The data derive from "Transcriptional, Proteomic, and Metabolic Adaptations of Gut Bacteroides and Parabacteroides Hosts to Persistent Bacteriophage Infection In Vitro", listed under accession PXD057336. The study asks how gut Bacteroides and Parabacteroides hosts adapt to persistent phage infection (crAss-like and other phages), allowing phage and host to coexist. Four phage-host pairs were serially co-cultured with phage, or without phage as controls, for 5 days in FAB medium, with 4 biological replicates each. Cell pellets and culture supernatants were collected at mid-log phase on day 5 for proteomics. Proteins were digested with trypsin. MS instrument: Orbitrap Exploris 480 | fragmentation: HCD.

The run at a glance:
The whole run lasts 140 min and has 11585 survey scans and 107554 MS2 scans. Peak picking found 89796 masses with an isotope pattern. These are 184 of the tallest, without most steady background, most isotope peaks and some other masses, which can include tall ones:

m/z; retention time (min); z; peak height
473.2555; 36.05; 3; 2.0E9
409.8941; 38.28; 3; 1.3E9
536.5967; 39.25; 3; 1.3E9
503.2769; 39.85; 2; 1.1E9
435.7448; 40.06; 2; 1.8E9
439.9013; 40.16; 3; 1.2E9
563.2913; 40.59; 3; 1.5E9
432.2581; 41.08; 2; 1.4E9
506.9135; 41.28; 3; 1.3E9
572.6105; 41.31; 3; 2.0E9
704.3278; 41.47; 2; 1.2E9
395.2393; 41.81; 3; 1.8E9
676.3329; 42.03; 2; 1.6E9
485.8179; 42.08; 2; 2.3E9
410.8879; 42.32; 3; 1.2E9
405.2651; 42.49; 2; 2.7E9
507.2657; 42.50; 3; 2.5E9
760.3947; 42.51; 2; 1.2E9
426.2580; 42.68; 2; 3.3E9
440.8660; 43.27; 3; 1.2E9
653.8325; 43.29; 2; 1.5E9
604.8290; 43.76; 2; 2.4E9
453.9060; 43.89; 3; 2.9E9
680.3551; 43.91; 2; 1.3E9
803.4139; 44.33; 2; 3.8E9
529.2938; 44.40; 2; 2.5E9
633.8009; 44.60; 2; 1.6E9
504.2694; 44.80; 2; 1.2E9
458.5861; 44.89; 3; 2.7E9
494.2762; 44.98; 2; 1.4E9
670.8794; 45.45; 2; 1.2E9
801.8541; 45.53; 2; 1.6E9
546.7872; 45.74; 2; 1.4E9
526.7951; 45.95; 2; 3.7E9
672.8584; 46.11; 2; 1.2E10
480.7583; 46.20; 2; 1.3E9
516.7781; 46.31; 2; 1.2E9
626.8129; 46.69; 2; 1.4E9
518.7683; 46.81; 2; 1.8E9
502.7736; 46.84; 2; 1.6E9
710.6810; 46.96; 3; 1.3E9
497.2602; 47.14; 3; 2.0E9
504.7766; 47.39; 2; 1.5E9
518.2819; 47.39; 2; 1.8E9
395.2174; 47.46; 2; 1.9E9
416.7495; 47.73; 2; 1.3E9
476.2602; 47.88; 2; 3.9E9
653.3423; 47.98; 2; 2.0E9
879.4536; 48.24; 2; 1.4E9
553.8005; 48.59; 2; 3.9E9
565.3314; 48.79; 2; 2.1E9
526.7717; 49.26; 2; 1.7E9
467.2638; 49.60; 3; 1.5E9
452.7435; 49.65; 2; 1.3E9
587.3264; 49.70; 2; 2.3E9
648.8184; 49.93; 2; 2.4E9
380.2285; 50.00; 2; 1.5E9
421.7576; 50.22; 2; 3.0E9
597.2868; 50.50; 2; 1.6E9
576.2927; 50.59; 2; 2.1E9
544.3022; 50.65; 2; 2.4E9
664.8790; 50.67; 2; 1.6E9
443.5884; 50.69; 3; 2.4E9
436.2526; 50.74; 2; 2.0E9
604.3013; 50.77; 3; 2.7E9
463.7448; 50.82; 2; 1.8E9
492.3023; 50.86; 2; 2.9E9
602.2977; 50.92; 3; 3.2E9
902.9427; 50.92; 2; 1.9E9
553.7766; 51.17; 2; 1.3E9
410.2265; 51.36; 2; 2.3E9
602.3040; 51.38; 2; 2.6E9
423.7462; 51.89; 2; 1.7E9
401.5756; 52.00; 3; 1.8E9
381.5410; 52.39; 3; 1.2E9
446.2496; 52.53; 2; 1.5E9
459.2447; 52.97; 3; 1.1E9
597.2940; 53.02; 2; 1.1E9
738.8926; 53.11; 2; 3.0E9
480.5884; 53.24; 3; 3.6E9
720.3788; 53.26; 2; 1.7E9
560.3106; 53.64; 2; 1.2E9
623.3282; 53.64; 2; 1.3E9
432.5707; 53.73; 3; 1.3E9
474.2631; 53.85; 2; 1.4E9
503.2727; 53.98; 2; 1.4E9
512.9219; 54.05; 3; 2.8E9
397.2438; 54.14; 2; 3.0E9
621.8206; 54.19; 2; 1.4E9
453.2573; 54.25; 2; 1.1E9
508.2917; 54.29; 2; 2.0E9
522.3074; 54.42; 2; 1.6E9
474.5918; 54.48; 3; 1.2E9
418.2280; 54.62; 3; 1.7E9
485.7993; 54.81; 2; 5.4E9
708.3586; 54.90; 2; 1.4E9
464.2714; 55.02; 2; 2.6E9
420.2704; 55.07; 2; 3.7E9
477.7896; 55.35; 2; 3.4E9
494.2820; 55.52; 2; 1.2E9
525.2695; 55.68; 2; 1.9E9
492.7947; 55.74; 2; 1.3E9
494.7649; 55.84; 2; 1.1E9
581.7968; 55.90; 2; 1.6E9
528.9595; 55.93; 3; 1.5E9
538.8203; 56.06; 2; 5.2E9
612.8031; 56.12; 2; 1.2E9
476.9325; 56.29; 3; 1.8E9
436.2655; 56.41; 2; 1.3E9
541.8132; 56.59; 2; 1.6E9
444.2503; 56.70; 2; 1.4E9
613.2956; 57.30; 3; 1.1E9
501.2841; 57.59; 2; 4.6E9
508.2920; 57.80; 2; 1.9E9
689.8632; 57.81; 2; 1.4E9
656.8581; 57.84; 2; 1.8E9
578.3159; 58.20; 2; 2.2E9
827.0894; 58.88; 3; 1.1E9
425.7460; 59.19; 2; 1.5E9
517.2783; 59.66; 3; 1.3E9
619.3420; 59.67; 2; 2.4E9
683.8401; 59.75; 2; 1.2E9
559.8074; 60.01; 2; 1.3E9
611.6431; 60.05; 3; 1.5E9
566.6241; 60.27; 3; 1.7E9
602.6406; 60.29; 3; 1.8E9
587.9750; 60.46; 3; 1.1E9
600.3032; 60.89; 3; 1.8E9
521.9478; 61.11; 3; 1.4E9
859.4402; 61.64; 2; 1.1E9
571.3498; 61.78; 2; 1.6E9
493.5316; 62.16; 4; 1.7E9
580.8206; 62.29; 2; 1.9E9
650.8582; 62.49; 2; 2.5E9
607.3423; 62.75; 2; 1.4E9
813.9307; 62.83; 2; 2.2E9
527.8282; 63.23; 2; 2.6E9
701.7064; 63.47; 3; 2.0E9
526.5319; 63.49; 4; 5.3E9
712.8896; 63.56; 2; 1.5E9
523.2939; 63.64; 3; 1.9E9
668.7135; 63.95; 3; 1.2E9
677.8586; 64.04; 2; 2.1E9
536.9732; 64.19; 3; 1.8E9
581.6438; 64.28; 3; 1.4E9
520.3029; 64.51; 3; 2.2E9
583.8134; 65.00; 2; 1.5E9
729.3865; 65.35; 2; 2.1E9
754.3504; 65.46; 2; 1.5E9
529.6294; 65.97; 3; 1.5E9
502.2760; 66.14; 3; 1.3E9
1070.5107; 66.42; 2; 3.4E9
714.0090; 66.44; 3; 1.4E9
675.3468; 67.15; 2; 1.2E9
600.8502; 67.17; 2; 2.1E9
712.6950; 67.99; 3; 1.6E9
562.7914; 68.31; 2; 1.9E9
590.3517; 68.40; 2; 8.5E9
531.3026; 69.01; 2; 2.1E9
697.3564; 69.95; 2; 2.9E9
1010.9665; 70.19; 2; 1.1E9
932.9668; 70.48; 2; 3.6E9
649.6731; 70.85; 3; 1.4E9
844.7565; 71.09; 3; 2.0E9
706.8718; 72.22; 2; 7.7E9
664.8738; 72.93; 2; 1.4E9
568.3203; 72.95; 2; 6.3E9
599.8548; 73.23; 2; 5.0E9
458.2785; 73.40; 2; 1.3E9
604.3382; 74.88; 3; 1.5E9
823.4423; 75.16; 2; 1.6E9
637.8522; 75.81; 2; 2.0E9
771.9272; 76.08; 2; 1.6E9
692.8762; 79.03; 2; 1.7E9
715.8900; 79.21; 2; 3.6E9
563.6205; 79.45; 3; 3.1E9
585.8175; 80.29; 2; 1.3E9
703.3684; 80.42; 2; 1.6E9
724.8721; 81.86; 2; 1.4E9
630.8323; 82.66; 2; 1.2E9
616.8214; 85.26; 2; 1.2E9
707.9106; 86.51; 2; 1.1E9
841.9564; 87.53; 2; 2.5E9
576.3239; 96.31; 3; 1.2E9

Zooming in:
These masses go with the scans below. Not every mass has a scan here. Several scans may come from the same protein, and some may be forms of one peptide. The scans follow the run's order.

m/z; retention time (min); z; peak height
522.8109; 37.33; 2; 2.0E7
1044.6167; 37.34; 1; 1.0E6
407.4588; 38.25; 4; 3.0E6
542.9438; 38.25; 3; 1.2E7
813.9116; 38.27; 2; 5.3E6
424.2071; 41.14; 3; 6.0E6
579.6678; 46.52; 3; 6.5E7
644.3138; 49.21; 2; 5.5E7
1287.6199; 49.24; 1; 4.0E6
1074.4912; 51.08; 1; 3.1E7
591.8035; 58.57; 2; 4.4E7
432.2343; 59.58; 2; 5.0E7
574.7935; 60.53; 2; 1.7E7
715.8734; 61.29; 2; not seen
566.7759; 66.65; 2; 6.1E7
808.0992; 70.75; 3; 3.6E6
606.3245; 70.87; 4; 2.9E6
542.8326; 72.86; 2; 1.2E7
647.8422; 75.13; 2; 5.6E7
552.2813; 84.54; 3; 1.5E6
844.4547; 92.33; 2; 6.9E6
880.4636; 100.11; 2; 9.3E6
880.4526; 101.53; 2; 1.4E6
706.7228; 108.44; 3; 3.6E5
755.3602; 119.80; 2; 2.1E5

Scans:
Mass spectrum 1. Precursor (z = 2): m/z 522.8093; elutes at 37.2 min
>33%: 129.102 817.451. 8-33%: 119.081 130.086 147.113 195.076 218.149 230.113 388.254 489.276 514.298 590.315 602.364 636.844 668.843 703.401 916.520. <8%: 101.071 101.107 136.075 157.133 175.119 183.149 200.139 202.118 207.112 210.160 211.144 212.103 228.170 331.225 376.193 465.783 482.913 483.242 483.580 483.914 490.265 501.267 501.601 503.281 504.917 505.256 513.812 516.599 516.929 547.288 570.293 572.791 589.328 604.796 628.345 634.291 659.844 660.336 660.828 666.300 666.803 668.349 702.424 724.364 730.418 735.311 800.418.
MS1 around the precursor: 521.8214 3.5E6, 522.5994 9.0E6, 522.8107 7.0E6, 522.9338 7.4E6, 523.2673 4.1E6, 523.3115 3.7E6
Top hit: KVSQLINSR, 99%
From: Alanine racemase (DWZ32_10045, A0A3E4KTX7, Bacteroides intestinalis)
Peak annotations:
101.071  immonium Q
101.107  a1
175.119  y1
210.160  b2-H2O
211.144  b2-NH3
228.170  b2
376.193  y3
489.276  y4
514.298  parent-NH3(2+)
602.364  y5
730.418  y6
800.418  y7-NH3
817.451  y7
916.520  y8

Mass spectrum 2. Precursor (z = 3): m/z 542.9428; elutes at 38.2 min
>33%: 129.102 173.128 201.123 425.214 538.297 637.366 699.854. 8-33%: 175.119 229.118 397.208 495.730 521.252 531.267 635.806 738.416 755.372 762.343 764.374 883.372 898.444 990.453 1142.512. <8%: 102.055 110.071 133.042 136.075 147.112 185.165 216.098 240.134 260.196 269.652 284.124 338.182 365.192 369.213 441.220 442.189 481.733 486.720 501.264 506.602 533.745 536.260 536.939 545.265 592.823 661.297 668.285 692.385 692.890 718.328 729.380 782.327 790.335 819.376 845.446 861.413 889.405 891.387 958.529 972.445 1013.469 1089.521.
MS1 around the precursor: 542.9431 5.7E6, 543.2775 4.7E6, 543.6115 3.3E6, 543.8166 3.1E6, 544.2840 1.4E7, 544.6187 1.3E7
Top hit: VEKKEDC[+57.0215]TVISYR, 99%
From: Alanine racemase (DWZ32_10045, A0A3E4KTX7, Bacteroides intestinalis)
Peak annotations:
102.055  immonium E
133.042  immonium C(cam)
136.075  immonium Y
175.119  y1
201.123  a2
229.118  b2
269.652  y4(2+)
338.182  y2
365.192  b6(2+)
425.214  y3
495.730  b8(2+)
501.264  int. KKED
536.260  b9-H2O(2+)
536.939  parent-H2O(3+)
538.297  y4
545.265  b9(2+)
635.806  y10(2+)
637.366  y5
699.854  y11(2+)
729.380  b6
738.416  y6
755.372  y12-H2O(2+)
764.374  y12(2+)
861.413  a7
889.405  b7
898.444  y7
972.445  b8-H2O
990.453  b8
1013.469  y8
1089.521  b9
1142.512  y9
Looks chimeric with: SITNM[+15.9949]GGTMR, charge 2, m/z 542.25; its peaks: y5 521.252, y6 668.285, y7 782.327, y8 883.372

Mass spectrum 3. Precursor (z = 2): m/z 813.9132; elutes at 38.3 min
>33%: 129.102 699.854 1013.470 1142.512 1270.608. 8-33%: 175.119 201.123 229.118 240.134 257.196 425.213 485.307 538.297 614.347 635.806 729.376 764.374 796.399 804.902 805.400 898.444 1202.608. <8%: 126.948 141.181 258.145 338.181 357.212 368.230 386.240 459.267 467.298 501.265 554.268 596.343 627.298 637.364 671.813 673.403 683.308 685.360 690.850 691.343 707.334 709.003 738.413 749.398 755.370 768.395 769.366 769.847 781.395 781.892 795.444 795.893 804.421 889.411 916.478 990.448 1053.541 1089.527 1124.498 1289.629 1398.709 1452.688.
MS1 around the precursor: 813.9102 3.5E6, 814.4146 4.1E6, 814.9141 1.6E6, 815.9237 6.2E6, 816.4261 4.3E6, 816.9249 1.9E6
The same neutral mass as scan 2, in a different charge state and at about the same time. The peaks in common include scan 2's y5, y6, y7, y8, y9, y10(2+), y11(2+) and y12(2+).
Top hit: VEKKEDC[+57.0215]TVISYR, 99%
From: Alanine racemase (DWZ32_10045, A0A3E4KTX7, Bacteroides intestinalis)
Peak annotations:
175.119  y1
201.123  a2
229.118  b2
240.134  int. EK-H2O
257.196  int. KK
258.145  int. EK
338.181  y2
357.212  b3
368.230  int. EKK-H2O
386.240  int. EKK
425.213  y3
467.298  b4-H2O
485.307  b4
501.265  int. KKED
538.297  y4
596.343  b5-H2O
614.347  b5
627.298  y10-NH3(2+)
635.806  y10(2+)
637.364  y5
690.850  y11-H2O(2+)
691.343  y11-NH3(2+)
699.854  y11(2+)
729.376  b6
738.413  y6
755.370  y12-H2O(2+)
764.374  y12(2+)
804.902  parent-H2O(2+)
805.400  parent-NH3(2+)
889.411  b7
898.444  y7
990.448  b8
1013.470  y8
1089.527  b9
1124.498  y9-H2O
1142.512  y9
1202.608  b10
1270.608  y10
1289.629  b11
1398.709  y11
1452.688  b12

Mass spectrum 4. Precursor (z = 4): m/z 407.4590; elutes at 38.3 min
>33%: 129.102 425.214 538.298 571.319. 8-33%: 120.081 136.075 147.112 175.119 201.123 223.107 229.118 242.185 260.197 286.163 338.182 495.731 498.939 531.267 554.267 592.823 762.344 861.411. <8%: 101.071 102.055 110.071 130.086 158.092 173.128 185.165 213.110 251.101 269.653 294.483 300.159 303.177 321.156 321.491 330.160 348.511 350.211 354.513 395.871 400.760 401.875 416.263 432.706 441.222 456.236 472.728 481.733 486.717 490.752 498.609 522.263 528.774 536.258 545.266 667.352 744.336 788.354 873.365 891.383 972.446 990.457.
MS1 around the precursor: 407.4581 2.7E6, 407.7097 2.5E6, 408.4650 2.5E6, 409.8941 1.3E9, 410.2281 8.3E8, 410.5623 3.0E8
The same neutral mass as scan 2, in a different charge state and at about the same time. The peaks in common include scan 2's b8, b8(2+), b9(2+), y1, y2, y3, y4 and y4(2+).
Top hit: VEKKEDC[+57.0215]TVISYR, 99%
From: Alanine racemase (DWZ32_10045, A0A3E4KTX7, Bacteroides intestinalis)
Peak annotations:
102.055  immonium E
136.075  immonium Y
158.092  y1-NH3
175.119  y1
201.123  a2
213.110  y3(2+)
229.118  b2
269.653  y4(2+)
321.156  y2-NH3
338.182  y2
425.214  y3
495.731  b8(2+)
536.258  b9-H2O(2+)
538.298  y4
545.266  b9(2+)
972.446  b8-H2O
990.457  b8

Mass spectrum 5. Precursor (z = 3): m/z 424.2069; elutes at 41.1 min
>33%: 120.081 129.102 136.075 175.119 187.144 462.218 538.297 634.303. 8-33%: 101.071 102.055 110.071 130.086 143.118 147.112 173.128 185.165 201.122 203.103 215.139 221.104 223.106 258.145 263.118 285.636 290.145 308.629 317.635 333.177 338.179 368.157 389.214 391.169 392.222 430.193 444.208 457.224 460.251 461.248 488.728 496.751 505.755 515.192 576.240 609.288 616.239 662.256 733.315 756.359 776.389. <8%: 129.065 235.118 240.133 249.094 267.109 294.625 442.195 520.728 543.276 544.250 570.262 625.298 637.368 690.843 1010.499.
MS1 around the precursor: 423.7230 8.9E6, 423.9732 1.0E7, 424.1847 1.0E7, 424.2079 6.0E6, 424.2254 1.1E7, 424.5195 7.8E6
Compared with scan 2, this peptide measures about 356.21 Da lighter. The peaks in common include that scan's y1, y2, y4 and y5. Moved by the same mass, divided by the ion's charge: that scan's b8(2+) to 317.635 (b5(2+) here), b9 to 733.315 (b6 here).
Top hit: KEDC[+57.0215]TVISYR, 99%
From: Alanine racemase (DWZ32_10045, A0A3E4KTX7, Bacteroides intestinalis)
Peak annotations:
102.055  immonium E
136.075  immonium Y
175.119  y1
240.133  b2-H2O
258.145  b2
267.109  b4(2+)
308.629  b5-H2O(2+)
317.635  b5(2+)
338.179  y2
515.192  b4-H2O
538.297  y4
616.239  b5-H2O
637.368  y5
733.315  b6
Looks chimeric with: TEHM[+15.9949]FFEGEK, charge 3, m/z 424.18; its peaks: y1 147.112, y3 333.177, b3 368.157, y4 462.218, y5 609.288, b5 662.256, y6 756.359

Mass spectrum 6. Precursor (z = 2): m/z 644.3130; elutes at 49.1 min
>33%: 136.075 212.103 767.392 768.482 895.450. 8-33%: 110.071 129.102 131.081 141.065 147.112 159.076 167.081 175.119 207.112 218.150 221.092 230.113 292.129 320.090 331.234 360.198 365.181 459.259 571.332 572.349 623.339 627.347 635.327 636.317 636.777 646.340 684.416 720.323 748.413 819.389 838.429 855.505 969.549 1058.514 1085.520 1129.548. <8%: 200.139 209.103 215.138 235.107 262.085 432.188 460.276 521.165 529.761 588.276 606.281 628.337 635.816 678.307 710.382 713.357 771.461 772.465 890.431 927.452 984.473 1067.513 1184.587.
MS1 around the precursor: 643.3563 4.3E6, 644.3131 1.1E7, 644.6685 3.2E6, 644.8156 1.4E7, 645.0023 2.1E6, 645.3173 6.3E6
Top hit: ASAYGAGSYEIAK, 99%
From: Alanine racemase (DWZ32_10045, A0A3E4KTX7, Bacteroides intestinalis)
Peak annotations:
129.102  y1-H2O
131.081  a2
136.075  immonium Y
141.065  b2-H2O
147.112  y1
159.076  b2
200.139  y2-H2O
207.112  int. AY-CO
212.103  b3-H2O
218.150  y2
221.092  int. YG
230.113  b3
235.107  int. AY
292.129  int. AYG
331.234  y3
432.188  b5-H2O
460.276  y4
529.761  y10(2+)
623.339  y5
767.392  y7
838.429  y8
895.450  y9
1058.514  y10
1129.548  y11
Looks chimeric with: VNDREVVDGTVIAM[+15.9949]NKR, charge 3, m/z 644.67; its peaks: y1 175.119, y5 635.327, b6 713.357, y6 748.413, b8 927.452, b9 984.473, b10 1085.520, b11 1184.587

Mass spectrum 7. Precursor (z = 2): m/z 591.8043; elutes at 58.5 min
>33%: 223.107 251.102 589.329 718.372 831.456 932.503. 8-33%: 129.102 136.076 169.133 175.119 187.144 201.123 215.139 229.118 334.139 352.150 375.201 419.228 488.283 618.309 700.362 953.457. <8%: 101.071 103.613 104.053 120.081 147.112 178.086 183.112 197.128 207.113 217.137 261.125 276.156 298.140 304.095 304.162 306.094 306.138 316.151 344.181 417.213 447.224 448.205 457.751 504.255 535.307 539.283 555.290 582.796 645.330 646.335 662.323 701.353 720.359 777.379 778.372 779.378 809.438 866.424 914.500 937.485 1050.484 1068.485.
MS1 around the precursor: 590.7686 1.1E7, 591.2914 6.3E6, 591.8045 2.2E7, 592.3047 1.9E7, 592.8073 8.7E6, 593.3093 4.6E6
Top hit: SYTIETIAER, 99%
From: Alanine racemase (DWZ32_10045, A0A3E4KTX7, Bacteroides intestinalis)
Peak annotations:
136.076  immonium Y
175.119  y1
187.144  int. TI-CO
197.128  int. TI-H2O
215.139  int. TI
223.107  a2
251.102  b2
304.162  y2
334.139  b3-H2O
344.181  int. TIE
352.150  b3
375.201  y3
447.224  b4-H2O
457.751  y8-H2O(2+)
488.283  y4
539.283  y9-H2O(2+)
582.796  parent-H2O(2+)
589.329  y5
700.362  y6-H2O
718.372  y6
831.456  y7
914.500  y8-H2O
932.503  y8
Looks chimeric with: LDSFTGIGDEK, charge 2, m/z 591.29; its peaks: y1 147.112, b2 229.118, y2 276.156, b3 316.151, y4 448.205, y6 618.309, y8 866.424, y9 953.457, y10 1068.485

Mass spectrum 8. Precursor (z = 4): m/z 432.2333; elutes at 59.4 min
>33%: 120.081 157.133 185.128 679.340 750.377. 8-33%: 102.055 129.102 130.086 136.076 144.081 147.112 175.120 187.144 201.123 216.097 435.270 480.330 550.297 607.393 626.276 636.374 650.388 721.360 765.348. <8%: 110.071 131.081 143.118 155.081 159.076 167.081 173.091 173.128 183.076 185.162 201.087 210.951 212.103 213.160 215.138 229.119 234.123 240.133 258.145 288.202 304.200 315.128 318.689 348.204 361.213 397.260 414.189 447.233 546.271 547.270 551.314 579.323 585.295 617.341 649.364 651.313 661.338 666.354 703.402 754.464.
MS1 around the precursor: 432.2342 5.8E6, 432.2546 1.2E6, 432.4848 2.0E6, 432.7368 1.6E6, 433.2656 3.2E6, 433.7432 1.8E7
Top hit: EAEKEGITNFPIHIK, 90%
From: Alanine racemase (DWZ32_10045, A0A3E4KTX7, Bacteroides intestinalis)
Peak annotations:
102.055  a1
110.071  immonium H
120.081  immonium F
129.102  y1-H2O
130.086  y1-NH3
147.112  y1
173.091  a2
183.076  b2-H2O
201.087  b2
304.200  y5(2+)
397.260  y3
607.393  y5
626.276  b6-H2O
754.464  y6

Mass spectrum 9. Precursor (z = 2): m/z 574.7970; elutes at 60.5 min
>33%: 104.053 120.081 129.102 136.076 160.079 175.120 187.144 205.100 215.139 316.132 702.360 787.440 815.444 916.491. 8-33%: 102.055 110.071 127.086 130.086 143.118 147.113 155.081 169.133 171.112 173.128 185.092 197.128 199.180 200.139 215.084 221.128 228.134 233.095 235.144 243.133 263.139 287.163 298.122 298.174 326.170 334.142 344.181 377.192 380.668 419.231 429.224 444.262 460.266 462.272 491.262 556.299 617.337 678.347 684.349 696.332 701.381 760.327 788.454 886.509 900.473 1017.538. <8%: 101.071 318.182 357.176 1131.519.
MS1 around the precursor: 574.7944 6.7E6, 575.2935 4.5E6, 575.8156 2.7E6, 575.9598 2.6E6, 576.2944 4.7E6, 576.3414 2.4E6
Top hit: MTTLEPVAMR, 90%
From: Alanine racemase (DWZ32_10045, A0A3E4KTX7, Bacteroides intestinalis)
Peak annotations:
102.055  immonium E
104.053  immonium M
143.118  int. VA-CO
169.133  int. PV-CO
171.112  int. VA
175.120  y1
187.144  int. TL-CO
197.128  int. PV
205.100  a2
215.084  b2-H2O
215.139  int. TL
233.095  b2
243.133  int. LE
287.163  y5(2+)
316.132  b3-H2O
326.170  int. EPV
334.142  b3
344.181  int. TLE
377.192  y3
684.349  y6-H2O
702.360  y6
815.444  y7
916.491  y8
1017.538  y9

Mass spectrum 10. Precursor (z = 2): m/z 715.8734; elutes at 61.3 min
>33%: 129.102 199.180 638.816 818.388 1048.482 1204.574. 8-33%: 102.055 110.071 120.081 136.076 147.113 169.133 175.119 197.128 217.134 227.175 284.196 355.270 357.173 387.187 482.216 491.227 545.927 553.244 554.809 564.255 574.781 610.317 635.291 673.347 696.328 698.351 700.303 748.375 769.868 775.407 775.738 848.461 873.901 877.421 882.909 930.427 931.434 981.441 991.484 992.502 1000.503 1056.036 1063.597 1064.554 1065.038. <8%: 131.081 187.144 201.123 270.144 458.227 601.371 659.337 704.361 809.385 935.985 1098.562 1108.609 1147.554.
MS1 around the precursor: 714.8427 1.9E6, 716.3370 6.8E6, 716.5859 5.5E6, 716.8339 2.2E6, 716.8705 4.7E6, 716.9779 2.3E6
Top hit: IIGVGNEIASC[+57.0215]AAR, 99%
From: Alanine racemase (DWZ32_10045, A0A3E4KTX7, Bacteroides intestinalis)
Peak annotations:
102.055  immonium E
175.119  y1
199.180  a2
227.175  b2
284.196  b3
564.255  y5
635.291  y6
659.337  y13(2+)
748.375  y7
877.421  y8
1048.482  y10
1147.554  y11
1204.574  y12

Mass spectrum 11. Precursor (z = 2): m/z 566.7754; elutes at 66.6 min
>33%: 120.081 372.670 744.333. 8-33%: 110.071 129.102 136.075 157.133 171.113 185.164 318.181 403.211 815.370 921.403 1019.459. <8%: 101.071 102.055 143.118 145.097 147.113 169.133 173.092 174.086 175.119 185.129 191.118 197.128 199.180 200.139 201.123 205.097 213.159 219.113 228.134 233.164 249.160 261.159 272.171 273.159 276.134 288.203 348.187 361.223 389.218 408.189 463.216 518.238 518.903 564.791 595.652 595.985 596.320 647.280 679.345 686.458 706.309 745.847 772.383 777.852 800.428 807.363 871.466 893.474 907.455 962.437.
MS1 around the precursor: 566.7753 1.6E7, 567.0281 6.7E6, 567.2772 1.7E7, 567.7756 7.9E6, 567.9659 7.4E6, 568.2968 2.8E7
Top hit: LGFAPEDMPR, 99%
From: Alanine racemase (DWZ32_10045, A0A3E4KTX7, Bacteroides intestinalis)
Peak annotations:
102.055  immonium E
120.081  immonium F
143.118  a2
171.113  b2
175.119  y1
191.118  int. FA-CO
205.097  int. GF
219.113  int. FA
272.171  y2
276.134  int. GFA
318.181  b3
361.223  a4
372.670  y6(2+)
389.218  b4
403.211  y3
408.189  y7(2+)
518.238  y4
647.280  y5
744.333  y6
815.370  y7
962.437  y8
1019.459  y9

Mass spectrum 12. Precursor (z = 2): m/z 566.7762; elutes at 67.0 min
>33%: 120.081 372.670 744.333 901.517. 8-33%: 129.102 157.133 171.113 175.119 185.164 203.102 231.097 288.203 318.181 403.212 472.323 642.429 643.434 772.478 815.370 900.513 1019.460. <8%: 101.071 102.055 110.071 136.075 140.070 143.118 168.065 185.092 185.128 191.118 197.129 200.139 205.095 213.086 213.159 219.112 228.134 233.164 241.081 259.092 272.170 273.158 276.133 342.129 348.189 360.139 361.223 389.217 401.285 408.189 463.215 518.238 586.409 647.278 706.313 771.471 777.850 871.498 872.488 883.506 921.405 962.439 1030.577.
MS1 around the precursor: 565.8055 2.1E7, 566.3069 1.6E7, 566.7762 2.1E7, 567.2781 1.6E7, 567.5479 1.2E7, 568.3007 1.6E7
Same precursor as scan 11 and at about the same time. The peaks in common include that scan's y4, y5, y6, y6(2+), y7, y7(2+), y8 and y9.
Top hit: LGFAPEDMPR, 99%
From: Alanine racemase (DWZ32_10045, A0A3E4KTX7, Bacteroides intestinalis)
Peak annotations:
102.055  immonium E
120.081  immonium F
143.118  a2
171.113  b2
175.119  y1
191.118  int. FA-CO
205.095  int. GF
219.112  int. FA
272.170  y2
276.133  int. GFA
318.181  b3
342.129  int. PED
361.223  a4
372.670  y6(2+)
389.217  b4
403.212  y3
408.189  y7(2+)
518.238  y4
647.278  y5
744.333  y6
815.370  y7
962.439  y8
1019.460  y9
Looks chimeric with: TEEEGLALIR, charge 2, m/z 565.80; its peaks: b2 231.097, y2 288.203, b3 360.139, y3 401.285, y4 472.323, y6 642.429, y7 771.471, y8 900.513

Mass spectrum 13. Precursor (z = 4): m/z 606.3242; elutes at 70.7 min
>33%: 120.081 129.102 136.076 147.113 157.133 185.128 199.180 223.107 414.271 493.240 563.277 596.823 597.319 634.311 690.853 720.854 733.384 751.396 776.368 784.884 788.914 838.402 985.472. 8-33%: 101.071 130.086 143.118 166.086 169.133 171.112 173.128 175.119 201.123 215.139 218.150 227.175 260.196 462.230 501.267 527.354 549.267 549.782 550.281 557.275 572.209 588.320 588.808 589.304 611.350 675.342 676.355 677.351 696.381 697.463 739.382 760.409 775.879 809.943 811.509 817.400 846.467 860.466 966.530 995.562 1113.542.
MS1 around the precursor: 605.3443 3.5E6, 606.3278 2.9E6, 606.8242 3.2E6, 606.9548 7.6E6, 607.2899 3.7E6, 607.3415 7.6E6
Top hit: LAEQHREQFQIPVIGITGSNGK, 90%
From: Alanine racemase (DWZ32_10045, A0A3E4KTX7, Bacteroides intestinalis)
Peak annotations:
101.071  immonium Q
120.081  immonium F
129.102  y1-H2O
130.086  y1-NH3
147.113  y1
157.133  a2
185.128  b2
223.107  y5-NH3(2+)
462.230  y5
563.277  y6
634.311  b10(2+)
676.355  y7
690.853  b11(2+)
733.384  y8
739.382  b12(2+)
788.914  b13(2+)
846.467  y9

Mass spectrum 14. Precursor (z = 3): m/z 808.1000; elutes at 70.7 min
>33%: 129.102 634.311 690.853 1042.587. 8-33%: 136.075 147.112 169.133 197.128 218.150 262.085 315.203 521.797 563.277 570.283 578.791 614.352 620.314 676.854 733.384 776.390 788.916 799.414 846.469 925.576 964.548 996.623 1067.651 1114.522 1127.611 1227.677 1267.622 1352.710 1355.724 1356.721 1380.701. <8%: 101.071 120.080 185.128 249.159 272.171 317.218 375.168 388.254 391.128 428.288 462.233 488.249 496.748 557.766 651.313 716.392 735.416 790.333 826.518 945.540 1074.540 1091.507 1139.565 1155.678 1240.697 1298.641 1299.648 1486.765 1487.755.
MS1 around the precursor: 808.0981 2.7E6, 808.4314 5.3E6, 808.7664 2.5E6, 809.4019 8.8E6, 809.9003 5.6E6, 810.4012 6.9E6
The same neutral mass as scan 13, at another charge and at about the same time. The peaks in common include scan 13's b10(2+), b11(2+), b13(2+), y1, y5, y6, y8 and y9.
Top hit: LAEQHREQFQIPVIGITGSNGK, 99%
From: Alanine racemase (DWZ32_10045, A0A3E4KTX7, Bacteroides intestinalis)
Peak annotations:
101.071  immonium Q
120.080  immonium F
129.102  y1-H2O
147.112  y1
169.133  int. PV-CO
185.128  b2
197.128  int. PV
462.233  y5
496.748  b8(2+)
521.797  y11(2+)
563.277  y6
570.283  b9(2+)
634.311  b10(2+)
690.853  b11(2+)
733.384  y8
788.916  b13(2+)
846.469  y9
945.540  y10
1042.587  y11
1139.565  b9
1155.678  y12
1267.622  b10
1352.710  a11
1380.701  b11

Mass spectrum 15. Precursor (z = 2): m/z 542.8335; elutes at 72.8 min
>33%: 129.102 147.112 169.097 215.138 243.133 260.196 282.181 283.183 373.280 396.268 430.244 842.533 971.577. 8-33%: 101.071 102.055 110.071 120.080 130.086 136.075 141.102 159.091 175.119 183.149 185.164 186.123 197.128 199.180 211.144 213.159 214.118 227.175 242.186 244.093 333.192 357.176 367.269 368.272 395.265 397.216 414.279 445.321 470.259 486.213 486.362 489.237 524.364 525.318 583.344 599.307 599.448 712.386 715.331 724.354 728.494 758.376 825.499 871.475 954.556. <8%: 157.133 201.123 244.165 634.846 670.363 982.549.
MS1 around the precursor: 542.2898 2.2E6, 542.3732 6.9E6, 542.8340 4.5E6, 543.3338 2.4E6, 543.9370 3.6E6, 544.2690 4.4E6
Top hit: LENEIILIK, 99%
From: Alanine racemase (DWZ32_10045, A0A3E4KTX7, Bacteroides intestinalis)
Peak annotations:
102.055  immonium E
129.102  y1-H2O
130.086  y1-NH3
147.112  y1
215.138  a2
242.186  y2-H2O
243.133  b2
260.196  y2
357.176  b3
373.280  y3
470.259  int. NEII
486.213  b4
486.362  y4
599.307  b5
599.448  y5
712.386  b6
728.494  y6
825.499  y7-NH3
842.533  y7
954.556  y8-NH3
971.577  y8

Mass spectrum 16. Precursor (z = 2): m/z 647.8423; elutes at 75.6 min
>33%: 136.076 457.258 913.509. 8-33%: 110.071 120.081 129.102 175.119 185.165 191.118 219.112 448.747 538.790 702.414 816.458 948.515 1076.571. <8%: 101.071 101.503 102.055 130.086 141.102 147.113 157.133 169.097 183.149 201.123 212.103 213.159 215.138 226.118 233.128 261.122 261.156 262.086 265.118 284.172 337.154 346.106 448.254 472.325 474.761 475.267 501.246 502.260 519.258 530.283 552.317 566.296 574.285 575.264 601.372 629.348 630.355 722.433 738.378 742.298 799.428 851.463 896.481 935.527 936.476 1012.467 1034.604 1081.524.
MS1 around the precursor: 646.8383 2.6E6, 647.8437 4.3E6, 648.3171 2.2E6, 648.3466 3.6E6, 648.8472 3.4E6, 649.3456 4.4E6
Top hit: AFYPNTEALLR, 99%
From: Alanine racemase (DWZ32_10045, A0A3E4KTX7, Bacteroides intestinalis)
Peak annotations:
102.055  immonium E
120.081  immonium F
136.076  immonium Y
175.119  y1
191.118  a2
212.103  int. PN
219.112  b2
233.128  int. YP-CO
261.122  int. YP
448.254  y8-H2O(2+)
448.747  y8-NH3(2+)
457.258  y8(2+)
472.325  y4
538.790  y9(2+)
575.264  b5-H2O
601.372  y5
702.414  y6
799.428  y7-NH3
816.458  y7
896.481  y8-NH3
913.509  y8
1076.571  y9

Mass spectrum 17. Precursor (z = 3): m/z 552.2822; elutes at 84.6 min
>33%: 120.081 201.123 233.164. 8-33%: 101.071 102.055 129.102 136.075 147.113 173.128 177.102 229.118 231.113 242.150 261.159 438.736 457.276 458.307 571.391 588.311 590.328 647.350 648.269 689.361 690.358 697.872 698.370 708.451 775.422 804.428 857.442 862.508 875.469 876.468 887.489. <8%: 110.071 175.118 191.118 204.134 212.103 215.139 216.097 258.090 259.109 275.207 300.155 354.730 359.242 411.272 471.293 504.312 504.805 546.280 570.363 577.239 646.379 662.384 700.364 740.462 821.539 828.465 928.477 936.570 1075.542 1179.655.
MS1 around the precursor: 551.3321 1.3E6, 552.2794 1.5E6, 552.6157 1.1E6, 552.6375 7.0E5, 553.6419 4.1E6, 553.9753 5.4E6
Top hit: QFGFDALTEELEKK, 99%
From: Alanine racemase (DWZ32_10045, A0A3E4KTX7, Bacteroides intestinalis)
Peak annotations:
101.071  a1
102.055  immonium E
120.081  immonium F
129.102  y1-H2O
147.113  y1
259.109  b2-NH3
275.207  y2
300.155  int. DAL
438.736  y7(2+)
546.280  parent-H2O(3+)
577.239  b5-H2O
588.311  y10(2+)
646.379  y5
648.269  b6-H2O
690.358  y12(2+)
775.422  y6
876.468  y7
Looks chimeric with: FITNGDADIHLVLAR, charge 3, m/z 552.30; its peaks: y1 175.118, b2 261.159, y3 359.242, y4 458.307, y5 571.391, y6 708.451, y7 821.539, y11 1179.655

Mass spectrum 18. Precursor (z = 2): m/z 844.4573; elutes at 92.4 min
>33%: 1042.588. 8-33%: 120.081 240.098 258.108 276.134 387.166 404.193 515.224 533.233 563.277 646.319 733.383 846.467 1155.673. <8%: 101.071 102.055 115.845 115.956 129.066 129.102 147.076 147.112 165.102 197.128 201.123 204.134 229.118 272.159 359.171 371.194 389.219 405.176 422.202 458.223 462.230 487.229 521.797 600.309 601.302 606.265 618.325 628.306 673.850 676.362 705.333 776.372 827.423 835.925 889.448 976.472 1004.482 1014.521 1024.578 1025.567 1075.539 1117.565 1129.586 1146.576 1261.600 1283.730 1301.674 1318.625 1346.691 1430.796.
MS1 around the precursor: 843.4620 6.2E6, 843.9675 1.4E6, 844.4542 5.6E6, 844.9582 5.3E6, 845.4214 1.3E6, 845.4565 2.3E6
Relative to scan 13, this peptide measures about 734.37 Da lighter. The peaks in common include that scan's y1, y5, y6, y7, y8 and y9.
Top hit: EQFQIPVIGITGSNGK, 99%
From: Alanine racemase (DWZ32_10045, A0A3E4KTX7, Bacteroides intestinalis)
Peak annotations:
101.071  immonium Q
102.055  a1
120.081  immonium F
129.102  y1-H2O
147.112  y1
197.128  int. PV
204.134  y2
240.098  b2-H2O
258.108  b2
272.159  int. GIT
276.134  int. QF
387.166  b3-H2O
389.219  int. FQI
404.193  int. QFQ
405.176  b3
462.230  y5
515.224  b4-H2O
521.797  y11(2+)
533.233  b4
563.277  y6
618.325  a5
628.306  b5-H2O
646.319  b5
676.362  y7
733.383  y8
846.467  y9
1024.578  y11-H2O
1025.567  y11-NH3
1042.588  y11
1155.673  y12
1283.730  y13
1430.796  y14
Looks chimeric with: LTQDILDLAVANNC[+57.0215]K, charge 2, m/z 844.44; its peaks: b4 458.223, y5 606.265, y6 705.333, y7 776.372, y9 1004.482, y10 1117.565

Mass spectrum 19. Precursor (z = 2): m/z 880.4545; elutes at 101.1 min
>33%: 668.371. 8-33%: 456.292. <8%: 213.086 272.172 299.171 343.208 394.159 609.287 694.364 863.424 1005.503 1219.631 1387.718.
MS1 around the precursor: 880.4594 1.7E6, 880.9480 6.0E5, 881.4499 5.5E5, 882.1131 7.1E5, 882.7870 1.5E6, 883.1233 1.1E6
Top hit: VGDTPATIDWLLTDSR, 60%
From: Alanine racemase (DWZ32_10045, A0A3E4KTX7, Bacteroides intestinalis), if the peptide is right
Peak annotations:
694.364  y12(2+)
1005.503  y8
1219.631  y10
1387.718  y12

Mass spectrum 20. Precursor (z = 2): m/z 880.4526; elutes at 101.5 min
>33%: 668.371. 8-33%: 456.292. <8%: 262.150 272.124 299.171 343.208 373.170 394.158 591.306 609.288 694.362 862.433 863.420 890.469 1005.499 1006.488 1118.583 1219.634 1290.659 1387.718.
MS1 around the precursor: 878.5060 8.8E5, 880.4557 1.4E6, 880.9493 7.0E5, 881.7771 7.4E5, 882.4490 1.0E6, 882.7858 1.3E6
Top hit: VGDTPATIDWLLTDSR, 90%
From: Alanine racemase (DWZ32_10045, A0A3E4KTX7, Bacteroides intestinalis)
Peak annotations:
262.150  y2
272.124  b3
373.170  b4
591.306  y5
694.362  y12(2+)
890.469  y7
1005.499  y8
1118.583  y9
1219.634  y10
1290.659  y11
1387.718  y12

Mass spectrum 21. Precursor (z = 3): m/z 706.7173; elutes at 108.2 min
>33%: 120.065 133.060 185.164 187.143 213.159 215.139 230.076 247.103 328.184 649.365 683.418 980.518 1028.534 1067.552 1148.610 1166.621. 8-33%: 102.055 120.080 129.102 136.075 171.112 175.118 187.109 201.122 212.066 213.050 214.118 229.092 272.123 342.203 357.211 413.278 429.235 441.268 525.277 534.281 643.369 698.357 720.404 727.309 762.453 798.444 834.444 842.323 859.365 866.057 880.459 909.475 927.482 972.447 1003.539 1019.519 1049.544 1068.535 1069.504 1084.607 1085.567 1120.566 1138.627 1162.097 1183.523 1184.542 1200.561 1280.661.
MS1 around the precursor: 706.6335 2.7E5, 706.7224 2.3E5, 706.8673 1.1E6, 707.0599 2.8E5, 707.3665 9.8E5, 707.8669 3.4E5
Top hit: TLILSDILETGQNAPTLYR, 90%
From: Alanine racemase (DWZ32_10045, A0A3E4KTX7, Bacteroides intestinalis)
Peak annotations:
102.055  immonium E
136.075  immonium Y
175.118  y1
187.143  a2
215.139  b2
643.369  b6
649.365  y5
720.404  y6
834.444  y7
1019.519  y9
1120.566  y10
1138.627  b11-H2O
Looks chimeric with: VLDLIAHM[+15.9949]ASVNN, charge 2, m/z 706.87; its peaks: y1 133.060, b2 213.159, y2 247.103, b3 328.184, b4 441.268, b7 762.453, y8 859.365, b9 980.518, b10 1067.552, b11 1166.621, y11 1200.561, b12 1280.661

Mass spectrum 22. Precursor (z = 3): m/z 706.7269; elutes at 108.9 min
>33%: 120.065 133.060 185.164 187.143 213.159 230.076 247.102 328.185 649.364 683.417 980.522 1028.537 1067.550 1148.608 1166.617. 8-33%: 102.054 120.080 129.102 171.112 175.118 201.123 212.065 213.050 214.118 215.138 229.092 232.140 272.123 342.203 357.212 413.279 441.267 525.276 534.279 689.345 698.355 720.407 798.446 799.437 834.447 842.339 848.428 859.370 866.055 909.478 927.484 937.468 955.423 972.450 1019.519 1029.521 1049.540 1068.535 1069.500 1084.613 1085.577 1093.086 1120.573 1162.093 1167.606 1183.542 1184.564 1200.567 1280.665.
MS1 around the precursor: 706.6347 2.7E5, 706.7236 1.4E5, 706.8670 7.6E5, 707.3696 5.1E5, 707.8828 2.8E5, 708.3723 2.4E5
Same precursor as scan 21. Shared peaks include scan 21's b2, y1, y5, y6, y7, y9 and y10.
Top hit: TLILSDILETGQNAPTLYR, 90%
From: Alanine racemase (DWZ32_10045, A0A3E4KTX7, Bacteroides intestinalis)
Peak annotations:
102.054  immonium E
175.118  y1
187.143  a2
215.138  b2
649.364  y5
720.407  y6
834.447  y7
1019.519  y9
1120.573  y10
Looks chimeric with: VLDLIAHM[+15.9949]ASVNN, charge 2, m/z 706.87; its peaks: y1 133.060, b2 213.159, y2 247.102, b3 328.185, b4 441.267, y8 859.370, b8 909.478, y9 972.450, b9 980.522, b10 1067.550, b11 1166.617, y11 1200.567, b12 1280.665

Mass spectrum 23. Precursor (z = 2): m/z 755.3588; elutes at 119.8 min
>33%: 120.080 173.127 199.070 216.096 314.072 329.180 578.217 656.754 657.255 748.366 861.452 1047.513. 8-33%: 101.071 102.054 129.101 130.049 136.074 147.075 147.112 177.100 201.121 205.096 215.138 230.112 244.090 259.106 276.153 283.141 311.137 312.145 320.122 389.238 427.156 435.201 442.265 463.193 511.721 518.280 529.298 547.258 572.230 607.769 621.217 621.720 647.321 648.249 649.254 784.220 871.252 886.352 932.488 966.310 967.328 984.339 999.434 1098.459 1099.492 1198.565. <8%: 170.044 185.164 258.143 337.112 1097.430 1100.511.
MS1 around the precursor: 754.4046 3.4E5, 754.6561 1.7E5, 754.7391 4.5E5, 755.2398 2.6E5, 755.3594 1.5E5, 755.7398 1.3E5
Top hit: [-17.0265]-QFGFDALTEELEK, 99%
From: Alanine racemase (DWZ32_10045, A0A3E4KTX7, Bacteroides intestinalis)
Peak annotations:
101.071  immonium Q
102.054  immonium E
120.080  immonium F
129.101  y1-H2O
147.112  y1
258.143  y2-H2O
259.106  b2
276.153  y2
320.122  int. GFD
389.238  y3
435.201  a4
463.193  b4
518.280  y4
578.217  b5
647.321  y5
649.254  b6
748.366  y6
861.452  y7
932.488  y8
1047.513  y9

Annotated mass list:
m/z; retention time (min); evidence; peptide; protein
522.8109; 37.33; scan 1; KVSQLINSR; Alanine racemase (A0A3E4KTX7)
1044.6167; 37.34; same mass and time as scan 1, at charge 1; KVSQLINSR; Alanine racemase (A0A3E4KTX7)
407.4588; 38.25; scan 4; VEKKEDC[+57.0215]TVISYR; Alanine racemase (A0A3E4KTX7)
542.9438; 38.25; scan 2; VEKKEDC[+57.0215]TVISYR; Alanine racemase (A0A3E4KTX7)
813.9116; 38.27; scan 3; VEKKEDC[+57.0215]TVISYR; Alanine racemase (A0A3E4KTX7)
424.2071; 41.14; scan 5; KEDC[+57.0215]TVISYR; Alanine racemase (A0A3E4KTX7)
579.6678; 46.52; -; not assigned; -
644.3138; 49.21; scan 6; ASAYGAGSYEIAK; Alanine racemase (A0A3E4KTX7)
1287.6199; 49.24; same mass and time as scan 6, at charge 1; ASAYGAGSYEIAK; Alanine racemase (A0A3E4KTX7)
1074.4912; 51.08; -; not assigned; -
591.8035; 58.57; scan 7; SYTIETIAER; Alanine racemase (A0A3E4KTX7)
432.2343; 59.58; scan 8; EAEKEGITNFPIHIK; Alanine racemase (A0A3E4KTX7)
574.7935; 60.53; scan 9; MTTLEPVAMR; Alanine racemase (A0A3E4KTX7)
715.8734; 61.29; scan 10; IIGVGNEIASC[+57.0215]AAR; Alanine racemase (A0A3E4KTX7)
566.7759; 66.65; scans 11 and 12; LGFAPEDMPR; Alanine racemase (A0A3E4KTX7)
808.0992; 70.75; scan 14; LAEQHREQFQIPVIGITGSNGK; Alanine racemase (A0A3E4KTX7)
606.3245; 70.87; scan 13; LAEQHREQFQIPVIGITGSNGK; Alanine racemase (A0A3E4KTX7)
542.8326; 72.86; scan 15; LENEIILIK; Alanine racemase (A0A3E4KTX7)
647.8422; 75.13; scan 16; AFYPNTEALLR; Alanine racemase (A0A3E4KTX7)
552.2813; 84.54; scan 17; QFGFDALTEELEKK; Alanine racemase (A0A3E4KTX7)
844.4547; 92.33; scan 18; EQFQIPVIGITGSNGK; Alanine racemase (A0A3E4KTX7)
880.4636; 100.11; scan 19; VGDTPATIDWLLTDSR (uncertain); Alanine racemase (A0A3E4KTX7), if the peptide is right
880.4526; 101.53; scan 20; VGDTPATIDWLLTDSR; Alanine racemase (A0A3E4KTX7)
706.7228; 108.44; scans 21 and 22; TLILSDILETGQNAPTLYR; Alanine racemase (A0A3E4KTX7)
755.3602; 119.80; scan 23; [-17.0265]-QFGFDALTEELEK; Alanine racemase (A0A3E4KTX7)

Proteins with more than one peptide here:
- Scans 1, 2, 3, 4, 5, 6, 7, 8, 9, 10, 11, 12, 13, 14, 15, 16, 17, 18, 20, 21, 22 and 23: 17 peptides of Alanine racemase (DWZ32_10045, A0A3E4KTX7, Bacteroides intestinalis). These scans cover residues 2-11, 17-32, 116-137, 277-289, 331-340, 383-410, 415-428, 434-444, 453-461, 465-478, 514-526, 590-604 and 612-621 of its 842 residues. Scan 19 may belong here too.